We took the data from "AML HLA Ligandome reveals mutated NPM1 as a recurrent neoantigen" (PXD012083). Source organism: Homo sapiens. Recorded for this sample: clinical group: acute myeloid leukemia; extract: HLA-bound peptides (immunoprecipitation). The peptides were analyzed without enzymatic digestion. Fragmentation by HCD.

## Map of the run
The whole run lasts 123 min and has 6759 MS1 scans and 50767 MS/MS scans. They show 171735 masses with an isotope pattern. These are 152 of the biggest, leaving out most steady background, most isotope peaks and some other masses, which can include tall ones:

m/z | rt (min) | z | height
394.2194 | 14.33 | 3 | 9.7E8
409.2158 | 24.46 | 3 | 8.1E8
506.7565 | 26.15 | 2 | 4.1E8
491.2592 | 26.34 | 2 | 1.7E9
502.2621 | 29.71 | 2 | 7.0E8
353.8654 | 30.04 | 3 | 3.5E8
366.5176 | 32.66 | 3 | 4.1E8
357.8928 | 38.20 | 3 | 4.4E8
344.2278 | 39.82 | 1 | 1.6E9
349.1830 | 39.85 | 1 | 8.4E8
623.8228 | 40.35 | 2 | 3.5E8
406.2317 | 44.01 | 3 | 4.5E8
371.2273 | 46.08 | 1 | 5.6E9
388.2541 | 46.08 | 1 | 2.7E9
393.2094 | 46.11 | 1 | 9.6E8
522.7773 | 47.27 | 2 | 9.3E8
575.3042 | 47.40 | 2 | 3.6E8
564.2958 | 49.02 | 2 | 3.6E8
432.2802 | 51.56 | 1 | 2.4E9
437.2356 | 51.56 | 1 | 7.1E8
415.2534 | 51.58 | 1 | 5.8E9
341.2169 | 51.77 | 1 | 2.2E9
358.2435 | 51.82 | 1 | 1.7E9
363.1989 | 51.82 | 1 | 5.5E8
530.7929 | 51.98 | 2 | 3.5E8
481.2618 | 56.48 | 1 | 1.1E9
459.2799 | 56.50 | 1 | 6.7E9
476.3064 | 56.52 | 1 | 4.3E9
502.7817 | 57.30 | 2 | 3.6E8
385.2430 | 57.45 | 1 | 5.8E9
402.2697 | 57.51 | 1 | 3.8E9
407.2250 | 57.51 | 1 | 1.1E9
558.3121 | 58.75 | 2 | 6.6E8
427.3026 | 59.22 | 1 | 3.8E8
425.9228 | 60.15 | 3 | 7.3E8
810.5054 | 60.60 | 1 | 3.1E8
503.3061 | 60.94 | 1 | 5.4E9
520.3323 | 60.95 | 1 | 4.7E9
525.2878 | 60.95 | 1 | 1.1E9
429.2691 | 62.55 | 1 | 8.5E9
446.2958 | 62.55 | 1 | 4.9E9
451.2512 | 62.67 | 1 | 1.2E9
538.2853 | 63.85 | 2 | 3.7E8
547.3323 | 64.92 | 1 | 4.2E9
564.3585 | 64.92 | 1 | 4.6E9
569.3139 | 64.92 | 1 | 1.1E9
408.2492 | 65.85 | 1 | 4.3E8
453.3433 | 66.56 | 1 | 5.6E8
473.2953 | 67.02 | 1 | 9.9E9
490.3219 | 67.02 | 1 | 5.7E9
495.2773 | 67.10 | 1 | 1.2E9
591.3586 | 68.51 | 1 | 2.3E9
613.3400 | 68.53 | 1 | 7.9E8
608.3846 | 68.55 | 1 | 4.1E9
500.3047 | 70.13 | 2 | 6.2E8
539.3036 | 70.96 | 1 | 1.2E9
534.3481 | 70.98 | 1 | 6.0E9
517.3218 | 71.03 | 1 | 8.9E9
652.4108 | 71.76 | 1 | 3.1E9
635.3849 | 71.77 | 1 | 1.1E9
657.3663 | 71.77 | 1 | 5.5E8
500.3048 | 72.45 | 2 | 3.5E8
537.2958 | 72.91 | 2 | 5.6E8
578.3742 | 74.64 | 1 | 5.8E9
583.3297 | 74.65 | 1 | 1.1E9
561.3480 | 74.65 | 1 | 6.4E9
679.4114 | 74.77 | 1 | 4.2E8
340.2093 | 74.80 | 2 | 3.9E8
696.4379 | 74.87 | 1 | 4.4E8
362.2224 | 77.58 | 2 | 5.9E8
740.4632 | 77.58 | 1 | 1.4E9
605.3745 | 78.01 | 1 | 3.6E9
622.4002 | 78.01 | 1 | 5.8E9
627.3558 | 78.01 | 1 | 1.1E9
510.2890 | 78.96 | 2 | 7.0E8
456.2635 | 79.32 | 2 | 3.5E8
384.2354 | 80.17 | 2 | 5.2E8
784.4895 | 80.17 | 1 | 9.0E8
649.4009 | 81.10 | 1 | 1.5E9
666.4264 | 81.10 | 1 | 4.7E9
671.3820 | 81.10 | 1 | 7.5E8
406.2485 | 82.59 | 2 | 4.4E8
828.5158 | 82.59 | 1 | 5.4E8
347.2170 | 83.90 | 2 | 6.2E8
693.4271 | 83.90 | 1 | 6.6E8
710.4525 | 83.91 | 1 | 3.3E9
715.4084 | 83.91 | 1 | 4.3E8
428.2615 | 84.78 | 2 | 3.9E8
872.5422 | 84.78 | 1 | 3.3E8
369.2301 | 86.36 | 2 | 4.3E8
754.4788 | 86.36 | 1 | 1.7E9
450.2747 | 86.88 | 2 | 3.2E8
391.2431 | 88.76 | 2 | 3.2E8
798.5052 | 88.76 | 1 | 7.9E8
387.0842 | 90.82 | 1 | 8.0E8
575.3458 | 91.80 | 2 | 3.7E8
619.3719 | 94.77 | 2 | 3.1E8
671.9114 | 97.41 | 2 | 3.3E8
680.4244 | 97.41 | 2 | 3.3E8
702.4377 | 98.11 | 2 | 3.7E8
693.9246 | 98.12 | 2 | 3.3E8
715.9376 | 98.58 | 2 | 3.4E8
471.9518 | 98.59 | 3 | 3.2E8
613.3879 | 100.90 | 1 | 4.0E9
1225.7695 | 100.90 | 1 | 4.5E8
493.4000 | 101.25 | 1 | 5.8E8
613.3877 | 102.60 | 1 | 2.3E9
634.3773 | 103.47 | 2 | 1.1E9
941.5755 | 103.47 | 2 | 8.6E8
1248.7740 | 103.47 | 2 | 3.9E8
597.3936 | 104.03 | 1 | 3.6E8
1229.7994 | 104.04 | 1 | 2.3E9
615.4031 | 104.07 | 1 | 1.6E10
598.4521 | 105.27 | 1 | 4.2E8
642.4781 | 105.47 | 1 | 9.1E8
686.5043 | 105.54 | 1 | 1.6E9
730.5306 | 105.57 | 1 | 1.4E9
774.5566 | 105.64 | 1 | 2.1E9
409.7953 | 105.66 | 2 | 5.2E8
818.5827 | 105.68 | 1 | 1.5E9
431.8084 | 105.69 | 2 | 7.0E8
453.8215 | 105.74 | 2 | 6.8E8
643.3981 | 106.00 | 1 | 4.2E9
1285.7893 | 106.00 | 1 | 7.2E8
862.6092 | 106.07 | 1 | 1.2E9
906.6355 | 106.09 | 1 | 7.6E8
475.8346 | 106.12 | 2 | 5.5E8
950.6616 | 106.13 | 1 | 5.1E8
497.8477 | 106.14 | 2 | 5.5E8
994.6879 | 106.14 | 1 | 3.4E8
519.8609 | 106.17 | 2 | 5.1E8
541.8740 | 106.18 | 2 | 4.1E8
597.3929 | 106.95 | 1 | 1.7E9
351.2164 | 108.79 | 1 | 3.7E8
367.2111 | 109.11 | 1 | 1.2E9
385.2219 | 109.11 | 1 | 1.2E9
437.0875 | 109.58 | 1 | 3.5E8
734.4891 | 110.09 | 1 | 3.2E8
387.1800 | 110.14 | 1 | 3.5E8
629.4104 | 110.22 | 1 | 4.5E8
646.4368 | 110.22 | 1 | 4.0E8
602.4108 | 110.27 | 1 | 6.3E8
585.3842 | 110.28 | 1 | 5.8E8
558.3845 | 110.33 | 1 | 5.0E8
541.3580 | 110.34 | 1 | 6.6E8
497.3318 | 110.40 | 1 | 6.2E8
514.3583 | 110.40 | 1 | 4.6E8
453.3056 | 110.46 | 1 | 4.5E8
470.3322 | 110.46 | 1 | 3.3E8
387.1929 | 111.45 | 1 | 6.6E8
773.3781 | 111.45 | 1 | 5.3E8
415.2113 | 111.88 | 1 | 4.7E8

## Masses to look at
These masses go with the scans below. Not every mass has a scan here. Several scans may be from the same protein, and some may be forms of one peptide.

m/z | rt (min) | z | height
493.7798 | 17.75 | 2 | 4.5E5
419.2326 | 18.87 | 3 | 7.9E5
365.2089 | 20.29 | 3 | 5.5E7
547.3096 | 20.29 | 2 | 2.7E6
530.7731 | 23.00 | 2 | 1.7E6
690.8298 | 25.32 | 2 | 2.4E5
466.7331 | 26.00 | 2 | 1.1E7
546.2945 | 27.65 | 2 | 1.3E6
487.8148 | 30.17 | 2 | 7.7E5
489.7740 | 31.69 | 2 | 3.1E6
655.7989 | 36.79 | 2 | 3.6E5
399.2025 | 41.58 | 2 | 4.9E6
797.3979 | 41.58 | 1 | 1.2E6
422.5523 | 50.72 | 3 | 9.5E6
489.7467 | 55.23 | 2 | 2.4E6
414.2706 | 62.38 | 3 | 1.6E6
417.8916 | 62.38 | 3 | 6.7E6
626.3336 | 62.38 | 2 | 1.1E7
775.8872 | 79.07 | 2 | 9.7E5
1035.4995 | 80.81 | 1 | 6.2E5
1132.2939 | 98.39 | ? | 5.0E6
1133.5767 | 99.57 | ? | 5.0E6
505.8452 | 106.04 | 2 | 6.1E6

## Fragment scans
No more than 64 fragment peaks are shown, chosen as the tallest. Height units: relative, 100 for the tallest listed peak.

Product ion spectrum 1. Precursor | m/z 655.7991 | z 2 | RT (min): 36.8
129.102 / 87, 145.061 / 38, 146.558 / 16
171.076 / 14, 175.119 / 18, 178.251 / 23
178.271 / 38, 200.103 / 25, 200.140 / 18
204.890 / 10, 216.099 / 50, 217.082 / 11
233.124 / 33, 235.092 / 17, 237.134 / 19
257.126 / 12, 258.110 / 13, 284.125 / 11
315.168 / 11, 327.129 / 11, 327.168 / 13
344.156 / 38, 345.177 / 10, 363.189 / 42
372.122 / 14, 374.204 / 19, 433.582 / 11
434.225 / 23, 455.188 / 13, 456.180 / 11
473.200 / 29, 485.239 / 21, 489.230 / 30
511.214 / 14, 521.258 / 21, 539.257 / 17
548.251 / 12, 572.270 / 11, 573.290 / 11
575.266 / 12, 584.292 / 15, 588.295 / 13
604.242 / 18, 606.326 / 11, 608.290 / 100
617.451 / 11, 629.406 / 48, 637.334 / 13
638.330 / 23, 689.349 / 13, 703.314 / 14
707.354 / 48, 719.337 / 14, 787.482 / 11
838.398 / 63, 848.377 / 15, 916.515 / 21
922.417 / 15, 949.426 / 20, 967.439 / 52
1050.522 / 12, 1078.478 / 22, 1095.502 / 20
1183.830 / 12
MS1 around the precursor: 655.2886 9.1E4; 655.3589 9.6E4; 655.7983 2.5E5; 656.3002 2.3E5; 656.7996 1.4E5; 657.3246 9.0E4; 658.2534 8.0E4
Interpretation: SGAQEMVSSAKDT
Estimated probability: 0.99
Source protein: Perilipin-3 (PLIN3, O60664)
Explained peaks: 145.061: b2, 200.103: int. AQ, 200.140: int. AK, 216.099: b3, 217.082: y2-H2O, 235.092: y2, 257.126: int. GAQ, 258.110: int. QE, 315.168: int. AKD, 327.129: b4-NH3, 344.156: b4, 345.177: y3-H2O, 363.189: y3, 374.204: int. SSAK, 434.225: y4, 455.188: b5-H2O, 456.180: b5-NH3, 473.200: b5, 521.258: y5, 548.251: y10²⁺, 575.266: y11-NH3²⁺, 604.242: b6, 608.290: y6, 689.349: y7-H2O, 703.314: b7, 707.354: y7, 838.398: y8, 949.426: y9-H2O, 967.439: y9, 1078.478: y10-NH3, 1095.502: y10

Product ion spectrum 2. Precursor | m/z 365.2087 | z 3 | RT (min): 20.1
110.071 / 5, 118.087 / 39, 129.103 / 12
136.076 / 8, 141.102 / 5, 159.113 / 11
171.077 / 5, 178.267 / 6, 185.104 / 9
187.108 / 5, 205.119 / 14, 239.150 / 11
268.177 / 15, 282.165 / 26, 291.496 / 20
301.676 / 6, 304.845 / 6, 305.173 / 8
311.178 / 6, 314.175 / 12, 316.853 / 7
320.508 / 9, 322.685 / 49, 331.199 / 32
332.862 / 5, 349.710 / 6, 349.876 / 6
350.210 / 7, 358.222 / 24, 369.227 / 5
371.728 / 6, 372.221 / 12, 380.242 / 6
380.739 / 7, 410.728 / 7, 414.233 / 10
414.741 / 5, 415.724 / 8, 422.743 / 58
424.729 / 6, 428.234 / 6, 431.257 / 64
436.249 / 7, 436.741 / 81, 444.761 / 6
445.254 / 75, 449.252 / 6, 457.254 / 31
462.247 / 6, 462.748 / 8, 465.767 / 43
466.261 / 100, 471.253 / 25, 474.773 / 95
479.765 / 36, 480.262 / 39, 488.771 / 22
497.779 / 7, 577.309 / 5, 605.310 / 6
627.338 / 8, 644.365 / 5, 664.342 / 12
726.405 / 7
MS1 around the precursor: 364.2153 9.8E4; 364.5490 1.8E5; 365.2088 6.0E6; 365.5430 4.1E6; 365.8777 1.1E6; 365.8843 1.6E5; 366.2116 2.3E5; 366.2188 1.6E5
Interpretation: KRYGRVESV
Estimated probability: 0.99
Source protein: Msx2-interacting protein (SPEN, Q96T58)
Explained peaks: 118.087: y1, 136.076: imm. Y, 187.108: y2-H2O, 205.119: y2, 268.177: b2-NH3, 322.685: b5-NH3²⁺, 331.199: b5²⁺, 371.728: b6-H2O²⁺, 372.221: b6-NH3²⁺, 436.249: b7-H2O²⁺, 436.741: b7-NH3²⁺, 445.254: b7²⁺, 479.765: b8-H2O²⁺, 480.262: b8-NH3²⁺, 488.771: b8²⁺, 644.365: b5-NH3

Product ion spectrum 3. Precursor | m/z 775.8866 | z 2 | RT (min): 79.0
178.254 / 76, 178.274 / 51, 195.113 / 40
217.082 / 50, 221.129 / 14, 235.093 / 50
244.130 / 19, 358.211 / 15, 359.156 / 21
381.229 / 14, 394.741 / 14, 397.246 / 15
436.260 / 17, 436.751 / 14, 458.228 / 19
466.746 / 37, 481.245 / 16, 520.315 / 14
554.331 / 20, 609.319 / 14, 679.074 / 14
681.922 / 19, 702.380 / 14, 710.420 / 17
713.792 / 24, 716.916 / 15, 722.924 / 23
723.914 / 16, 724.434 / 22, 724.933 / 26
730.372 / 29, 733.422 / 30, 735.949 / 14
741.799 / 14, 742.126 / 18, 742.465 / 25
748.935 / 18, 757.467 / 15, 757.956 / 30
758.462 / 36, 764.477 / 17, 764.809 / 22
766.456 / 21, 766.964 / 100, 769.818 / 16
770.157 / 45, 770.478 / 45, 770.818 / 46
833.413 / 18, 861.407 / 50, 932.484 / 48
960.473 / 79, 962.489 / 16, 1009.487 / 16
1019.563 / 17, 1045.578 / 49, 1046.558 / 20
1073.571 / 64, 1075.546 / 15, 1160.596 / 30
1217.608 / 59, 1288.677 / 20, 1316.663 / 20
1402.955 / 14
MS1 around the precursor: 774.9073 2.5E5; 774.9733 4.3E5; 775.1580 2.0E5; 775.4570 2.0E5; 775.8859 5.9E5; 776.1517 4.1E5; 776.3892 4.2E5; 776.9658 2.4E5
Interpretation: MGSRLGQMVLSGVDT
Estimated probability: 0.99
Source protein: Perilipin-3 (PLIN3, O60664)
Explained peaks: 217.082: y2-H2O, 235.093: y2, 244.130: int. SGV, 359.156: int. SGVD, 609.319: b12²⁺, 730.372: b7, 833.413: a8, 861.407: b8, 932.484: a9, 960.473: b9, 1073.571: b10, 1160.596: b11, 1217.608: b12, 1316.663: b13

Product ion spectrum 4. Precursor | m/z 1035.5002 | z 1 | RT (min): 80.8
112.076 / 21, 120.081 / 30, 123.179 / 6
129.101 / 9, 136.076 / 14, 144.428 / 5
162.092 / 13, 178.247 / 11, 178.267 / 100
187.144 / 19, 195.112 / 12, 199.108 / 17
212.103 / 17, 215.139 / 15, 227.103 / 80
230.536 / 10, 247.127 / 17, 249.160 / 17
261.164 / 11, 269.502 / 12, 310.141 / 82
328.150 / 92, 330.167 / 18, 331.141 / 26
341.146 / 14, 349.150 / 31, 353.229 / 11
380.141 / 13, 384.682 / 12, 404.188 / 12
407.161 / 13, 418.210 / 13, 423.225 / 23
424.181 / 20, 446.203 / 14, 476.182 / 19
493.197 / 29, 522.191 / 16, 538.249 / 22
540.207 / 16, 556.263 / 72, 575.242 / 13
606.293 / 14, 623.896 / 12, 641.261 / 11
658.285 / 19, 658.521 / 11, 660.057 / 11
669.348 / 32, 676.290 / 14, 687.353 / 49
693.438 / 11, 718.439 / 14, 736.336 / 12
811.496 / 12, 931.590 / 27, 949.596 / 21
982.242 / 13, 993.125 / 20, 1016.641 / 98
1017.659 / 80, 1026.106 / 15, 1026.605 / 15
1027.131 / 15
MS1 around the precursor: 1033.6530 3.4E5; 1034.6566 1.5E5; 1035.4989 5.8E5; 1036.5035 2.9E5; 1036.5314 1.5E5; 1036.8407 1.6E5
Interpretation: FSNPETLDL
Estimated probability: 0.90
Source protein: Acetoacetyl-CoA synthetase (AACS, Q86V21)
Explained peaks: 120.081: imm. F, 247.127: y2, 349.150: b3, 418.210: a4, 446.203: b4, 575.242: b5, 658.285: b6-H2O, 669.348: y6-H2O, 676.290: b6, 687.353: y6

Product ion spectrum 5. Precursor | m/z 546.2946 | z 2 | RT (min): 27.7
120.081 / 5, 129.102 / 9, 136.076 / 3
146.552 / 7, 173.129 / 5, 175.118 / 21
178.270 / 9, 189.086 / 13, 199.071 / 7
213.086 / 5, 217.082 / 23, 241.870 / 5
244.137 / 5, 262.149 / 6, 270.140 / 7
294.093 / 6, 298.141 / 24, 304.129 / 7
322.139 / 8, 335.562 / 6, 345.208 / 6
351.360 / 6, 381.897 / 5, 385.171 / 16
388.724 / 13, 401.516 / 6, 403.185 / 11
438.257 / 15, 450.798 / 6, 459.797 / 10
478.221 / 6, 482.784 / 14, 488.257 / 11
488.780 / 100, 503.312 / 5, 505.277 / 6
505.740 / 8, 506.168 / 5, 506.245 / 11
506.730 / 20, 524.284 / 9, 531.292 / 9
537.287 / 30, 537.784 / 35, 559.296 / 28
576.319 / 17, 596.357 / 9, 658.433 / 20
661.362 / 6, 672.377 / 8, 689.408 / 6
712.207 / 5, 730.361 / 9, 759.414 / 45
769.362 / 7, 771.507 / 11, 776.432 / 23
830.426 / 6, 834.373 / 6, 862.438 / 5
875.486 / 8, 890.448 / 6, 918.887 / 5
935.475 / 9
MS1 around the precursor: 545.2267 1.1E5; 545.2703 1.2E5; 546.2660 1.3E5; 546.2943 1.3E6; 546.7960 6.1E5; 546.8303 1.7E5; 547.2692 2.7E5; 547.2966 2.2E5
Interpretation: DTVSIASRSR
Estimated probability: 0.99
Source protein: Msx2-interacting protein (SPEN, Q96T58)
Explained peaks: 175.118: y1, 189.086: a2, 199.071: b2-H2O, 217.082: b2, 244.137: y2-H2O, 262.149: y2, 298.141: b3-H2O, 345.208: y6²⁺, 385.171: b4-H2O, 388.724: y7²⁺, 403.185: b4, 438.257: y8²⁺, 488.257: y4-NH3, 488.780: y9²⁺, 505.277: y4, 537.287: p-H2O²⁺, 537.784: p-NH3²⁺, 559.296: y5-NH3, 576.319: y5, 672.377: y6-NH3, 689.408: y6, 759.414: y7-NH3, 776.432: y7, 830.426: b8

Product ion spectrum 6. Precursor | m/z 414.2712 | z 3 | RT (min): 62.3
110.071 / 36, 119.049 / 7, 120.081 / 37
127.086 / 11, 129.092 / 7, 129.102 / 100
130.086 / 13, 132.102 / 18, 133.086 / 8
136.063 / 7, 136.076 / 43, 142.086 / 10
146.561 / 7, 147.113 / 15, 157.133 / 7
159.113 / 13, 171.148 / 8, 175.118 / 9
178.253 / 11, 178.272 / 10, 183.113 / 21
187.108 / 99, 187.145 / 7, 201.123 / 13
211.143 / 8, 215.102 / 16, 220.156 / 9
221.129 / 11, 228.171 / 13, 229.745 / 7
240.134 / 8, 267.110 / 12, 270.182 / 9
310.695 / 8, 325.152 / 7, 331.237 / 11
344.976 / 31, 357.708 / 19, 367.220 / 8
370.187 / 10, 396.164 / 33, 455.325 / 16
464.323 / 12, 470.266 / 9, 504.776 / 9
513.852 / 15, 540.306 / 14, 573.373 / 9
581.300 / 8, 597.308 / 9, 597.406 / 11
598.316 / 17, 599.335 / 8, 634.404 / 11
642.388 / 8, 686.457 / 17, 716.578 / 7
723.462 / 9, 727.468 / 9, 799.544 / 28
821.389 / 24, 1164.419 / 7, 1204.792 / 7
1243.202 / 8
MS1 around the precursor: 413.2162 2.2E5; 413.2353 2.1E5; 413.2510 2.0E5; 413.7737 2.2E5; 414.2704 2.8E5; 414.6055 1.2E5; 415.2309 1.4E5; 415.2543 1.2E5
Interpretation: DVVKLLNKAIK
Estimated probability: 0.99
Source protein: Hexokinase-1 (HK1, P19367)
Explained peaks: 129.102: y1-H2O, 130.086: y1-NH3, 147.113: y1, 187.108: a2, 215.102: b2, 331.237: y3, 464.323: y8²⁺, 513.852: y9²⁺, 573.373: y5, 686.457: y6, 799.544: y7

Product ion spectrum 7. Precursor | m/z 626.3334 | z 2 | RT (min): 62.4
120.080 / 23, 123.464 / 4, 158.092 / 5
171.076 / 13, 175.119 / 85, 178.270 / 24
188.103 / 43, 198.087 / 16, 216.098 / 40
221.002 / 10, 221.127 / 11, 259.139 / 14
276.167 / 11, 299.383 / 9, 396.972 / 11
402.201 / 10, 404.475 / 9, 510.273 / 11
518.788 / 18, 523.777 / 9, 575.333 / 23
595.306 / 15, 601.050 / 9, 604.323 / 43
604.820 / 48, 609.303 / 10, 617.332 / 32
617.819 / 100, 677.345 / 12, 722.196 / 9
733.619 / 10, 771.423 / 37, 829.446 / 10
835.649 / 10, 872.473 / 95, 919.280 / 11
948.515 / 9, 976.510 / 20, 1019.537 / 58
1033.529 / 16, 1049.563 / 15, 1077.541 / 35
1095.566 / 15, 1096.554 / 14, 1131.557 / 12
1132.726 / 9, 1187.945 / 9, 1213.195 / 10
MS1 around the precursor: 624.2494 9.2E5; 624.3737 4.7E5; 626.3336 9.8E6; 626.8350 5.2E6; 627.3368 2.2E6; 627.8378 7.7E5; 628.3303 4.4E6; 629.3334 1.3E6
Interpretation: NTFTGRWLTR
Estimated probability: 0.90
Source protein: WD repeat-containing protein 76 (WDR76, Q9H967)
Explained peaks: 120.080: imm. F, 158.092: y1-NH3, 175.119: y1, 188.103: a2, 198.087: b2-H2O, 216.098: b2, 259.139: y2-NH3, 276.167: y2, 510.273: y8-NH3²⁺, 518.788: y8²⁺, 575.333: y4, 617.332: p-H2O²⁺, 617.819: p-NH3²⁺, 677.345: b6, 771.423: y6-NH3, 872.473: y7-NH3, 976.510: b8, 1019.537: y8-NH3, 1077.541: b9

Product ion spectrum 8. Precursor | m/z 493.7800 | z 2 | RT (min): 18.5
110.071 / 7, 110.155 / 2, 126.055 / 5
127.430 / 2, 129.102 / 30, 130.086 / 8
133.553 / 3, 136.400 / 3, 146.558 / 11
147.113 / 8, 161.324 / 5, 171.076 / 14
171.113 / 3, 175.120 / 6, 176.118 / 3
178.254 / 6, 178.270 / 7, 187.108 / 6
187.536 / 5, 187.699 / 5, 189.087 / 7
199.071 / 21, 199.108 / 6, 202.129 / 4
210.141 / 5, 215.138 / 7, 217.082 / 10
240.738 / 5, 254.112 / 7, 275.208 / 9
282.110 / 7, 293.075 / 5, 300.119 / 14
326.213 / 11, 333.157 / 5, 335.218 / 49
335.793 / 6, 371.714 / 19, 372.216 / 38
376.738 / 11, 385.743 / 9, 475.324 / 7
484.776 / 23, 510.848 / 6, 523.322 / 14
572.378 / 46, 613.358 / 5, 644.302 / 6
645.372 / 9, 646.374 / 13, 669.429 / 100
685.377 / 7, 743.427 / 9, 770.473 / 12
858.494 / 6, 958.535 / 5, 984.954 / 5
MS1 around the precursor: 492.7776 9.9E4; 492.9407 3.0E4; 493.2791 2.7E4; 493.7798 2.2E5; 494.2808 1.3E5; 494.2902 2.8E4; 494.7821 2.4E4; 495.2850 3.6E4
Interpretation: ESTPPSIKK
Estimated probability: 0.99
Source protein: BAG family molecular chaperone regulator 4 (BAG4, O95429)
Explained peaks: 129.102: y1-H2O, 130.086: y1-NH3, 147.113: y1, 171.113: int. TP-CO, 189.087: a2, 199.071: b2-H2O, 199.108: int. TP, 217.082: b2, 275.208: y2, 300.119: b3-H2O, 326.213: y6-H2O²⁺, 335.218: y6²⁺, 376.738: y7-H2O²⁺, 385.743: y7²⁺, 475.324: y4, 484.776: p-H2O²⁺, 523.322: int. PPSIK, 572.378: y5, 669.429: y6, 770.473: y7

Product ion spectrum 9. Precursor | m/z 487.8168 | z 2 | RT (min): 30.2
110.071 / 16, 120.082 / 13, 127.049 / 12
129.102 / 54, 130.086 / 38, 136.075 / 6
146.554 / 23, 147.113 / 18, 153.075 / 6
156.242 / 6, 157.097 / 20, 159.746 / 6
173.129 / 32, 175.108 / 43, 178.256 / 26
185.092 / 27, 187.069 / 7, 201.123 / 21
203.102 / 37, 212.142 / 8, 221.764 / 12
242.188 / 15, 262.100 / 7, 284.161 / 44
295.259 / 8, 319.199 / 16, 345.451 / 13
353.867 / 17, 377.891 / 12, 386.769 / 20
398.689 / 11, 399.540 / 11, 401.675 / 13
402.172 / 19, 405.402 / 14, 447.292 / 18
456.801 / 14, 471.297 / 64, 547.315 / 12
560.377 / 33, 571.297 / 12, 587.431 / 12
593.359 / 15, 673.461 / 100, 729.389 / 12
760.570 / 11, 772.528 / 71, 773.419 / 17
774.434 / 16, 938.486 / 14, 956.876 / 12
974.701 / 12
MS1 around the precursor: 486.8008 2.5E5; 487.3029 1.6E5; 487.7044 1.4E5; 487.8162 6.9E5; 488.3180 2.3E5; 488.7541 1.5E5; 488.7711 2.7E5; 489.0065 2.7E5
Interpretation: TTVLIKTAK
Estimated probability: 0.99
Source protein: WD repeat-containing protein 76 (WDR76, Q9H967)
Explained peaks: 129.102: y1-H2O, 130.086: y1-NH3, 147.113: y1, 175.108: a2, 185.092: b2-H2O, 201.123: y2-NH3, 203.102: b2, 242.188: int. IK, 284.161: b3-H2O, 319.199: y3, 386.769: y7²⁺, 447.292: y4, 560.377: y5, 673.461: y6, 772.528: y7

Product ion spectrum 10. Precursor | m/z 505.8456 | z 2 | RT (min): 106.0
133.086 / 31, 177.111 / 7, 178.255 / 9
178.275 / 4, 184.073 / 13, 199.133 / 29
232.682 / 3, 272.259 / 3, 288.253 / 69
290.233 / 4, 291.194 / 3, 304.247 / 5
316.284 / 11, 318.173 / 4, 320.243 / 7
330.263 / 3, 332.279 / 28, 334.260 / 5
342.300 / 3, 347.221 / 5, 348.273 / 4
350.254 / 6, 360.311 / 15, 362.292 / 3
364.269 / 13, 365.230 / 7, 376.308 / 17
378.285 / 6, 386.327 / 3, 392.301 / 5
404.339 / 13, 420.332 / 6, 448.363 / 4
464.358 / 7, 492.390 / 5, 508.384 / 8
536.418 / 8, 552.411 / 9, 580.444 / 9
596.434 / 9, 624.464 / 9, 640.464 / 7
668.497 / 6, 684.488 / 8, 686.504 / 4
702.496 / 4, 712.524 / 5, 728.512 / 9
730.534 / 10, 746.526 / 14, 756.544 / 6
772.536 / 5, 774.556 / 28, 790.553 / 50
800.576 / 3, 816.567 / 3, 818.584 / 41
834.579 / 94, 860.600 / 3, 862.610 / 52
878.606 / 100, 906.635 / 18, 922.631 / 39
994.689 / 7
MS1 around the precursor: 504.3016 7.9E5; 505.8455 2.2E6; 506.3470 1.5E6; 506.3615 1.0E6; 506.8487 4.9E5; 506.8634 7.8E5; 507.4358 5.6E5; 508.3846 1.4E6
Interpretation: not identified

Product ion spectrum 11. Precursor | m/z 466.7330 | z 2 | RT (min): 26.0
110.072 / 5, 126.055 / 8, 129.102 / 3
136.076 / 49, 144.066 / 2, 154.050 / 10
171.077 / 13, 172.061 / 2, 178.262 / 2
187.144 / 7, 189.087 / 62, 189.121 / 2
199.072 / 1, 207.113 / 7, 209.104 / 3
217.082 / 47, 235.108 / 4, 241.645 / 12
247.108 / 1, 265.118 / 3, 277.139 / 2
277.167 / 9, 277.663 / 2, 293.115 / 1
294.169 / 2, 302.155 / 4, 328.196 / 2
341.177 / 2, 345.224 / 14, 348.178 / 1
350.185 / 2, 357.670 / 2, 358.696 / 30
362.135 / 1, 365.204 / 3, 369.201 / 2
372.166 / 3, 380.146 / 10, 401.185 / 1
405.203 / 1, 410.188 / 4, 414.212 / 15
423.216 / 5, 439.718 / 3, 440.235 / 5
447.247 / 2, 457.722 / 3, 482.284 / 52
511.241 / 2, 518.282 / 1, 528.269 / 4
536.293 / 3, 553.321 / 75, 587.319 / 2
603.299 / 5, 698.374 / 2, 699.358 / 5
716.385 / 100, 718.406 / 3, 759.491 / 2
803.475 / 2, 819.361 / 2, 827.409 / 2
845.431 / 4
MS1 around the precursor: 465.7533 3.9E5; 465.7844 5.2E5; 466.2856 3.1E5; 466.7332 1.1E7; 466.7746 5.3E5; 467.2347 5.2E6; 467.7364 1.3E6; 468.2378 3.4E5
Interpretation: SEYAHRGL
Estimated probability: 0.99
Source protein: Perilipin-3 (PLIN3, O60664)
Explained peaks: 110.072: imm. H, 136.076: imm. Y, 189.087: a2, 189.121: y2, 199.072: b2-H2O, 207.113: int. YA-CO, 209.104: int. AH, 217.082: b2, 235.108: int. YA, 241.645: y4²⁺, 265.118: int. EY-CO, 277.167: y5²⁺, 293.115: int. EY, 294.169: int. HR, 328.196: y3-NH3, 345.224: y3, 350.185: y6-NH3²⁺, 358.696: y6²⁺, 362.135: b3-H2O, 365.204: int. AHR, 372.166: int. YAH, 380.146: b3, 401.185: b7²⁺, 414.212: y7-H2O²⁺, 423.216: y7²⁺, 482.284: y4, 528.269: int. YAHR, 536.293: y5-NH3, 553.321: y5, 699.358: y6-NH3, 716.385: y6, 827.409: y7-H2O, 845.431: y7

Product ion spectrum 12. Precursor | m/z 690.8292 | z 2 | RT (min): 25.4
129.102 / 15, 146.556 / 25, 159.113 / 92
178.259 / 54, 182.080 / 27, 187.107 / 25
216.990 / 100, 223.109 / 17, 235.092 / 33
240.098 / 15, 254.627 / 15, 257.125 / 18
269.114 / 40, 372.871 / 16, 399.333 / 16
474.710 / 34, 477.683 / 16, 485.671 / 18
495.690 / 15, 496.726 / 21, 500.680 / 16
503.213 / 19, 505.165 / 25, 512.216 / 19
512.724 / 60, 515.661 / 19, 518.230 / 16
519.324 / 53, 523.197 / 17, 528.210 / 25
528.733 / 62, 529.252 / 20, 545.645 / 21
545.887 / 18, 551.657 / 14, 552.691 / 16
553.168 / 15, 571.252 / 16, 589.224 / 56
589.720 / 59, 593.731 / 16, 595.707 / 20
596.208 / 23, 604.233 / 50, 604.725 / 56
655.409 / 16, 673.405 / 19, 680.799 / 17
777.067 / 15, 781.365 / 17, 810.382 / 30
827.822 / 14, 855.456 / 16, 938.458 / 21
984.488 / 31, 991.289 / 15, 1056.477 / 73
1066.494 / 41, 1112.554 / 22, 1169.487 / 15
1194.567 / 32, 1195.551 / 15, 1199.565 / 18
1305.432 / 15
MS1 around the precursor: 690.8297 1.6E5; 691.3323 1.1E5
Interpretation: SVQQQRQEQSY
Estimated probability: 0.99
Source protein: Perilipin-3 (PLIN3, O60664)
Explained peaks: 159.113: a2, 182.080: y1, 187.107: b2, 269.114: y2, 810.382: y6, 855.456: b7, 984.488: b8, 1066.494: y8, 1112.554: b9, 1194.567: y9, 1199.565: b10

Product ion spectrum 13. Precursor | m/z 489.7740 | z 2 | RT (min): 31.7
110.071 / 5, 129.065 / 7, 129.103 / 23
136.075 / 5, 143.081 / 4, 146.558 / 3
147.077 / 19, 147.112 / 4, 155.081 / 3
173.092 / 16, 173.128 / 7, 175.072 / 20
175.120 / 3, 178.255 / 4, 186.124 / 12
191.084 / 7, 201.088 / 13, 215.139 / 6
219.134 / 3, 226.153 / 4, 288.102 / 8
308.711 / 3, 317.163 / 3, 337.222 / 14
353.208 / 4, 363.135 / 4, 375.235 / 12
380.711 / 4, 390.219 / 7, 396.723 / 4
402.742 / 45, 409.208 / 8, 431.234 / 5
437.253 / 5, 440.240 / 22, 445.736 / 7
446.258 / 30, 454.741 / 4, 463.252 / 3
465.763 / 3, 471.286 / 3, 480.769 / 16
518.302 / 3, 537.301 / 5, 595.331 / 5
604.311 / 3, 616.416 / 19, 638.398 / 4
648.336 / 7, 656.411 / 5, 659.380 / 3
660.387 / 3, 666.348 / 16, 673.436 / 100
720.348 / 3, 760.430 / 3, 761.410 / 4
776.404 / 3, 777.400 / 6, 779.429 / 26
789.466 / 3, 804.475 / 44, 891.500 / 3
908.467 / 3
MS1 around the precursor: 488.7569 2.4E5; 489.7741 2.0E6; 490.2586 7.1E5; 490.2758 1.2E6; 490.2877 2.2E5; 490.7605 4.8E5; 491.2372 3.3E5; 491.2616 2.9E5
Interpretation: SSMGKIRTV
Estimated probability: 0.99
Source protein: WD repeat-containing protein 76 (WDR76, Q9H967)
Explained peaks: 147.077: a2, 175.072: b2, 186.124: int. GK, 219.134: y2, 288.102: b3-H2O, 308.711: y5²⁺, 317.163: int. MGK, 337.222: y6²⁺, 363.135: b4, 375.235: y3, 380.711: b7²⁺, 402.742: y7²⁺, 431.234: b8²⁺, 437.253: y8-H2O²⁺, 446.258: y8²⁺, 480.769: p-H2O²⁺, 604.311: b6, 616.416: y5, 656.411: y6-NH3, 673.436: y6, 804.475: y7, 891.500: y8

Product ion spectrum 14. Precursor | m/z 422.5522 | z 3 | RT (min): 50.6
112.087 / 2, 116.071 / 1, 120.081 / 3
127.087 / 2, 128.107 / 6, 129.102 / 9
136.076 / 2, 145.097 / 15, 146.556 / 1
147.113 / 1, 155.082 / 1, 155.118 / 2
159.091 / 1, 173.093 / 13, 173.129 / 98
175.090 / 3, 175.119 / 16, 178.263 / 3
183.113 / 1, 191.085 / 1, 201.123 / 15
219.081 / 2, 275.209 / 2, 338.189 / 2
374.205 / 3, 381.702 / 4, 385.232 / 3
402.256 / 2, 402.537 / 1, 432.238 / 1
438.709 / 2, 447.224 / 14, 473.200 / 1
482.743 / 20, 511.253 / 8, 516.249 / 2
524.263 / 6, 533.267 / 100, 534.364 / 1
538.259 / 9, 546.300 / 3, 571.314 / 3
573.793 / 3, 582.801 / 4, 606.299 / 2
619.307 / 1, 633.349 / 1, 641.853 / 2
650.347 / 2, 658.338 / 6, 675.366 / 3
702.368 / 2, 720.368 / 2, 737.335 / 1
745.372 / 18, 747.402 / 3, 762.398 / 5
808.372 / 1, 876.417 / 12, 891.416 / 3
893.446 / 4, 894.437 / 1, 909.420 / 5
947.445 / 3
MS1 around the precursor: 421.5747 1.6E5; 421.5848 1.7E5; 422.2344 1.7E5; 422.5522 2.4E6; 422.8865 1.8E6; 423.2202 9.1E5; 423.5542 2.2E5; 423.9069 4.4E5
Interpretation: no reliable match

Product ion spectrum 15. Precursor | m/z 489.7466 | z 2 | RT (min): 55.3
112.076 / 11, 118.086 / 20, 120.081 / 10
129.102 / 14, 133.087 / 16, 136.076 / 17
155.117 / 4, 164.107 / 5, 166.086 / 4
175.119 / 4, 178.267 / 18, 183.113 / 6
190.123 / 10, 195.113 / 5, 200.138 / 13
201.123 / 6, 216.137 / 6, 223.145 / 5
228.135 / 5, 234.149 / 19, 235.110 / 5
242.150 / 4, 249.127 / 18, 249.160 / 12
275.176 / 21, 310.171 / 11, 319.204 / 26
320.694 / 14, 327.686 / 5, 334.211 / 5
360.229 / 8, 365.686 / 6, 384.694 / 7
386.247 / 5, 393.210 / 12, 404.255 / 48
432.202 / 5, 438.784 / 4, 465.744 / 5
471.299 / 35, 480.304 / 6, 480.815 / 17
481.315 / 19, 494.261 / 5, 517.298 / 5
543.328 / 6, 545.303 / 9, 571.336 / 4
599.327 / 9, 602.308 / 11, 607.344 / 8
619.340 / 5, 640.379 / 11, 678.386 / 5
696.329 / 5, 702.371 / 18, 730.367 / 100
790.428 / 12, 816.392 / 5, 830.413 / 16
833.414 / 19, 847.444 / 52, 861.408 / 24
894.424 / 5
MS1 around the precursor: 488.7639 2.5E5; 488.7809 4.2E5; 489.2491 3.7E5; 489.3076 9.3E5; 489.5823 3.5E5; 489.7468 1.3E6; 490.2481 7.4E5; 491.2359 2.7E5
Interpretation: MGSRLGQMV
Estimated probability: 0.99
Source protein: Perilipin-3 (PLIN3, O60664)
Explained peaks: 118.086: y1, 249.127: y2, 365.686: b7²⁺, 432.202: b4, 602.308: b6, 702.371: a7, 730.367: b7, 790.428: y7, 830.413: y8-NH3, 833.414: a8, 847.444: y8, 861.408: b8

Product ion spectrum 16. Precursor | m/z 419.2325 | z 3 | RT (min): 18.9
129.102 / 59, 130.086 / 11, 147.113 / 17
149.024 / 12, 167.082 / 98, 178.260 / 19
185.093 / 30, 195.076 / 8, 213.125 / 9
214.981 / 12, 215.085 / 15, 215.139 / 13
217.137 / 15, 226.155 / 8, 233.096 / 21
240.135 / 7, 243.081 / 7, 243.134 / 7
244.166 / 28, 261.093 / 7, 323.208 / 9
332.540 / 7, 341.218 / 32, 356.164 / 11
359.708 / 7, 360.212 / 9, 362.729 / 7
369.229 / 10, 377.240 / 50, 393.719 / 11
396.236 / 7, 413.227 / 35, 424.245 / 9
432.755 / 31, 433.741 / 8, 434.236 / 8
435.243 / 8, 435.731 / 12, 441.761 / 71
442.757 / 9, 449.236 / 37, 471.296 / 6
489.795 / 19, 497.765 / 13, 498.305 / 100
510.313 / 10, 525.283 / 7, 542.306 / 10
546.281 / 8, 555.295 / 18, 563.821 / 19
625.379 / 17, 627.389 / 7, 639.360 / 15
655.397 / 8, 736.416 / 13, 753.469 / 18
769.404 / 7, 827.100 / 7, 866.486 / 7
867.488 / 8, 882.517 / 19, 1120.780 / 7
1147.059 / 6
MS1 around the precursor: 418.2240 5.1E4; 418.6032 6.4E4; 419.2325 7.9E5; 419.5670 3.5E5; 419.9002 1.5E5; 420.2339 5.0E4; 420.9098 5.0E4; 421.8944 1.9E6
Interpretation: EMIEKRQPPK
Estimated probability: 0.99
Source protein: WD repeat-containing protein 76 (WDR76, Q9H967)
Explained peaks: 129.102: y1-H2O, 130.086: y1-NH3, 147.113: y1, 215.139: int. IE-CO, 226.155: y2-H2O, 233.096: a2, 243.081: b2-H2O, 243.134: int. IE, 244.166: y2, 261.093: b2, 323.208: y3-H2O, 332.540: y8³⁺, 341.218: y3, 356.164: b3-H2O, 377.240: y6²⁺, 413.227: p-H2O³⁺, 432.755: y7-H2O²⁺, 441.761: y7²⁺, 449.236: b7-H2O²⁺, 489.795: y8-NH3²⁺, 497.765: b8-H2O²⁺, 498.305: y8²⁺, 510.313: int. KRQP, 542.306: int. EKRQ, 546.281: b9-H2O²⁺, 555.295: b9²⁺, 563.821: y9²⁺, 625.379: y5, 753.469: y6, 769.404: b6-H2O, 882.517: y7

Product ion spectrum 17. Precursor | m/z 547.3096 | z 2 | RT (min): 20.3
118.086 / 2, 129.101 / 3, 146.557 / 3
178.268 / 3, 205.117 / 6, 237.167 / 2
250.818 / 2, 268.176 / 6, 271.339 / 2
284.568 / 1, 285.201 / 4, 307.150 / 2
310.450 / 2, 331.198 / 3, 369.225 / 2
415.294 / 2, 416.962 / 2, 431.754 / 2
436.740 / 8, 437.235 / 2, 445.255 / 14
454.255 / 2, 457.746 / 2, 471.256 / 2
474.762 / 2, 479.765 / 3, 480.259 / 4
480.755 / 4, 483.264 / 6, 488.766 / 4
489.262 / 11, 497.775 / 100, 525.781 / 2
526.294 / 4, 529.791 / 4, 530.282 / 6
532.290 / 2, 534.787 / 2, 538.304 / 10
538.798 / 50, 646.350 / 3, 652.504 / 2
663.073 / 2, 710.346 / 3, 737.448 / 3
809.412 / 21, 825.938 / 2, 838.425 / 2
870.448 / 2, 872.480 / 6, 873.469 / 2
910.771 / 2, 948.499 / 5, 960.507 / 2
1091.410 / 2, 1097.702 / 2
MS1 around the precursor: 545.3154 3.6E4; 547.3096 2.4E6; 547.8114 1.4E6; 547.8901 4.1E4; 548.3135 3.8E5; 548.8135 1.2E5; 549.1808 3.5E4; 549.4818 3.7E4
The same neutral mass as scan 2, in a different charge state and at about the same time. The peaks in common include scan 2's b5²⁺, b7²⁺, b8²⁺, y1 and y2.
Interpretation: KRYGRVESV
Estimated probability: 0.99
Source protein: Msx2-interacting protein (SPEN, Q96T58)
Explained peaks: 118.086: y1, 205.117: y2, 268.176: b2-NH3, 285.201: b2, 331.198: b5²⁺, 436.740: b7-NH3²⁺, 445.255: b7²⁺, 479.765: b8-H2O²⁺, 480.259: b8-NH3²⁺, 483.264: y8²⁺, 488.766: b8²⁺, 538.304: p-H2O²⁺, 538.798: p-NH3²⁺, 646.350: y6, 809.412: y7, 872.480: b7-NH3, 948.499: y8-NH3

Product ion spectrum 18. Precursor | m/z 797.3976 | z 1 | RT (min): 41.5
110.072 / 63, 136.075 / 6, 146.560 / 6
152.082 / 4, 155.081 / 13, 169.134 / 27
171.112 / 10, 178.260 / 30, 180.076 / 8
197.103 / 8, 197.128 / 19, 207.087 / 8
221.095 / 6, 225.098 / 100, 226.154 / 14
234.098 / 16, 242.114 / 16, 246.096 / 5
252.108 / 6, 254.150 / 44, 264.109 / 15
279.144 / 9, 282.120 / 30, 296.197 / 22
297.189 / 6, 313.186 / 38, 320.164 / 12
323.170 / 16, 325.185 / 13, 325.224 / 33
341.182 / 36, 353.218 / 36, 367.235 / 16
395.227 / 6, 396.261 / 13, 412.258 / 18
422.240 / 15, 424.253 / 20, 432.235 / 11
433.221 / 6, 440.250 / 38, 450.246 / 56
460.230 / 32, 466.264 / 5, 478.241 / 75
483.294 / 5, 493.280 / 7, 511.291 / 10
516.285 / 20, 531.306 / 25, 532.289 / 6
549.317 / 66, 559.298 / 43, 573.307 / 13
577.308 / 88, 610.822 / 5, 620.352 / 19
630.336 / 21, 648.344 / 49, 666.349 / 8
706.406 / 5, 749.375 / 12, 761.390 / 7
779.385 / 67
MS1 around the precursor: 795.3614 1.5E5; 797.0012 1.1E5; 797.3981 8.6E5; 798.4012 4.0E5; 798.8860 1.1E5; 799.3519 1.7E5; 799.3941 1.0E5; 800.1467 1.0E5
Interpretation: HSGPVVAM
Estimated probability: 0.99
Source protein: Nucleoside diphosphate kinase A (NME1, P15531)
Explained peaks: 110.072: imm. H, 155.081: int. GP, 169.134: int. PV-CO, 171.112: int. VA, 197.103: a2, 197.128: int. PV, 221.095: y2, 225.098: b2, 242.114: int. SGP, 254.150: int. GPV, 282.120: b3, 296.197: int. PVV, 320.164: y3, 341.182: int. SGPV, 353.218: int. GPVV, 367.235: int. PVVA, 450.246: a5, 460.230: b5-H2O, 478.241: b5, 516.285: y5, 549.317: a6, 559.298: b6-H2O, 573.307: y6, 577.308: b6, 620.352: a7, 630.336: b7-H2O, 648.344: b7, 779.385: p-H2O

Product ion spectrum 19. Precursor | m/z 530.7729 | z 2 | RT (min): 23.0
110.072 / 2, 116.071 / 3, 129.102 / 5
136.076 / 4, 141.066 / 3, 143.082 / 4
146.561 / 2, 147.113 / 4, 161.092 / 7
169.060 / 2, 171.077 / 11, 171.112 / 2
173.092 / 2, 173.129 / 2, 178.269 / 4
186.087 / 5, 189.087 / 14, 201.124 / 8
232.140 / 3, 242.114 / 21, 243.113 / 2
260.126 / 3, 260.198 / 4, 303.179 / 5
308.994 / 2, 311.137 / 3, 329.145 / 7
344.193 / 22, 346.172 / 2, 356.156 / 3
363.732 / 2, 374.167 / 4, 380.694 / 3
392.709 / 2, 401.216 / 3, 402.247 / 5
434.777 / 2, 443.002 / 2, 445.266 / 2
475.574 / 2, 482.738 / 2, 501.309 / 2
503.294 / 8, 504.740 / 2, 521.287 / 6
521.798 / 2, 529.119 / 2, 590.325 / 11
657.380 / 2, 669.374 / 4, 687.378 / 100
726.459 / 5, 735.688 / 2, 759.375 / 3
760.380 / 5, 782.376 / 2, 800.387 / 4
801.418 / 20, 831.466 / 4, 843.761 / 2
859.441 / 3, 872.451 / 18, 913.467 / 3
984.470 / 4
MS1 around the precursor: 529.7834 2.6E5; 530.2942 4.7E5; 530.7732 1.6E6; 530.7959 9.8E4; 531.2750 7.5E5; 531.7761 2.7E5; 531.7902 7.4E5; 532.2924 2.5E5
Interpretation: STANPSTVAGR
Estimated probability: 0.99
Source protein: CLIP-associating protein 2 (CLASP2, O75122)
Explained peaks: 161.092: a2, 171.077: b2-H2O, 171.112: int. VA, 173.092: int. TA, 173.129: int. TV-CO, 186.087: int. AN, 189.087: b2, 201.124: int. TV, 232.140: y2, 242.114: b3-H2O, 260.126: b3, 303.179: y3, 344.193: y7²⁺, 346.172: a4, 356.156: b4-H2O, 374.167: b4, 401.216: y8²⁺, 402.247: y4, 503.294: y5, 590.325: y6, 669.374: y7-H2O, 687.378: y7, 801.418: y8, 872.451: y9

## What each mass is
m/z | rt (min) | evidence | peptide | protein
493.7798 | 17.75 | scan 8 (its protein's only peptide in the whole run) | ESTPPSIKK | BAG4 (rests on one peptide)
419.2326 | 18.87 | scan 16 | EMIEKRQPPK | WDR76
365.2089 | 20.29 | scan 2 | KRYGRVESV | SPEN
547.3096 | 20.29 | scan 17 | KRYGRVESV | SPEN
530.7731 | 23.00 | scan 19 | STANPSTVAGR | CLASP2
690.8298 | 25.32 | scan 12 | SVQQQRQEQSY | PLIN3
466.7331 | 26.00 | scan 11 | SEYAHRGL | PLIN3
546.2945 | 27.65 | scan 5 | DTVSIASRSR | SPEN
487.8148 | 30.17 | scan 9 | TTVLIKTAK | WDR76
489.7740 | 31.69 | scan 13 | SSMGKIRTV | WDR76
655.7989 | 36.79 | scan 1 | SGAQEMVSSAKDT | PLIN3
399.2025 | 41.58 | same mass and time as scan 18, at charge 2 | HSGPVVAM | NME1
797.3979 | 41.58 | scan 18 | HSGPVVAM | NME1
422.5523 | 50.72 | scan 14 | unknown | -
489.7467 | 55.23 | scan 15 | MGSRLGQMV | PLIN3
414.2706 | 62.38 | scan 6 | DVVKLLNKAIK | HK1
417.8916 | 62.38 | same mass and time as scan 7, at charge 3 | NTFTGRWLTR | WDR76
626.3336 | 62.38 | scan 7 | NTFTGRWLTR | WDR76
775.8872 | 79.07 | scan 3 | MGSRLGQMVLSGVDT | PLIN3
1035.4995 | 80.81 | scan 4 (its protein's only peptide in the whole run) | FSNPETLDL | AACS (rests on one peptide)
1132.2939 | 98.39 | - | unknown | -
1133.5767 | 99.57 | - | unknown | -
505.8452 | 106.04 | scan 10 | unknown | -

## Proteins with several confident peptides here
- Scans 1, 3, 11, 12 and 15: 5 peptides of Perilipin-3 (PLIN3, O60664). These scans cover residues 93-100, 130-142, 177-191 and 225-235 of its 434 residues.
- Scans 2, 5 and 17: 2 peptides of Msx2-interacting protein (SPEN, Q96T58). These scans cover residues 27-35 and 93-102 of its 3664 residues.
- Scans 7, 9, 13 and 16: 4 peptides of WD repeat-containing protein 76 (WDR76, Q9H967). These scans cover residues 40-48, 191-200, 446-454 and 541-550 of its 626 residues.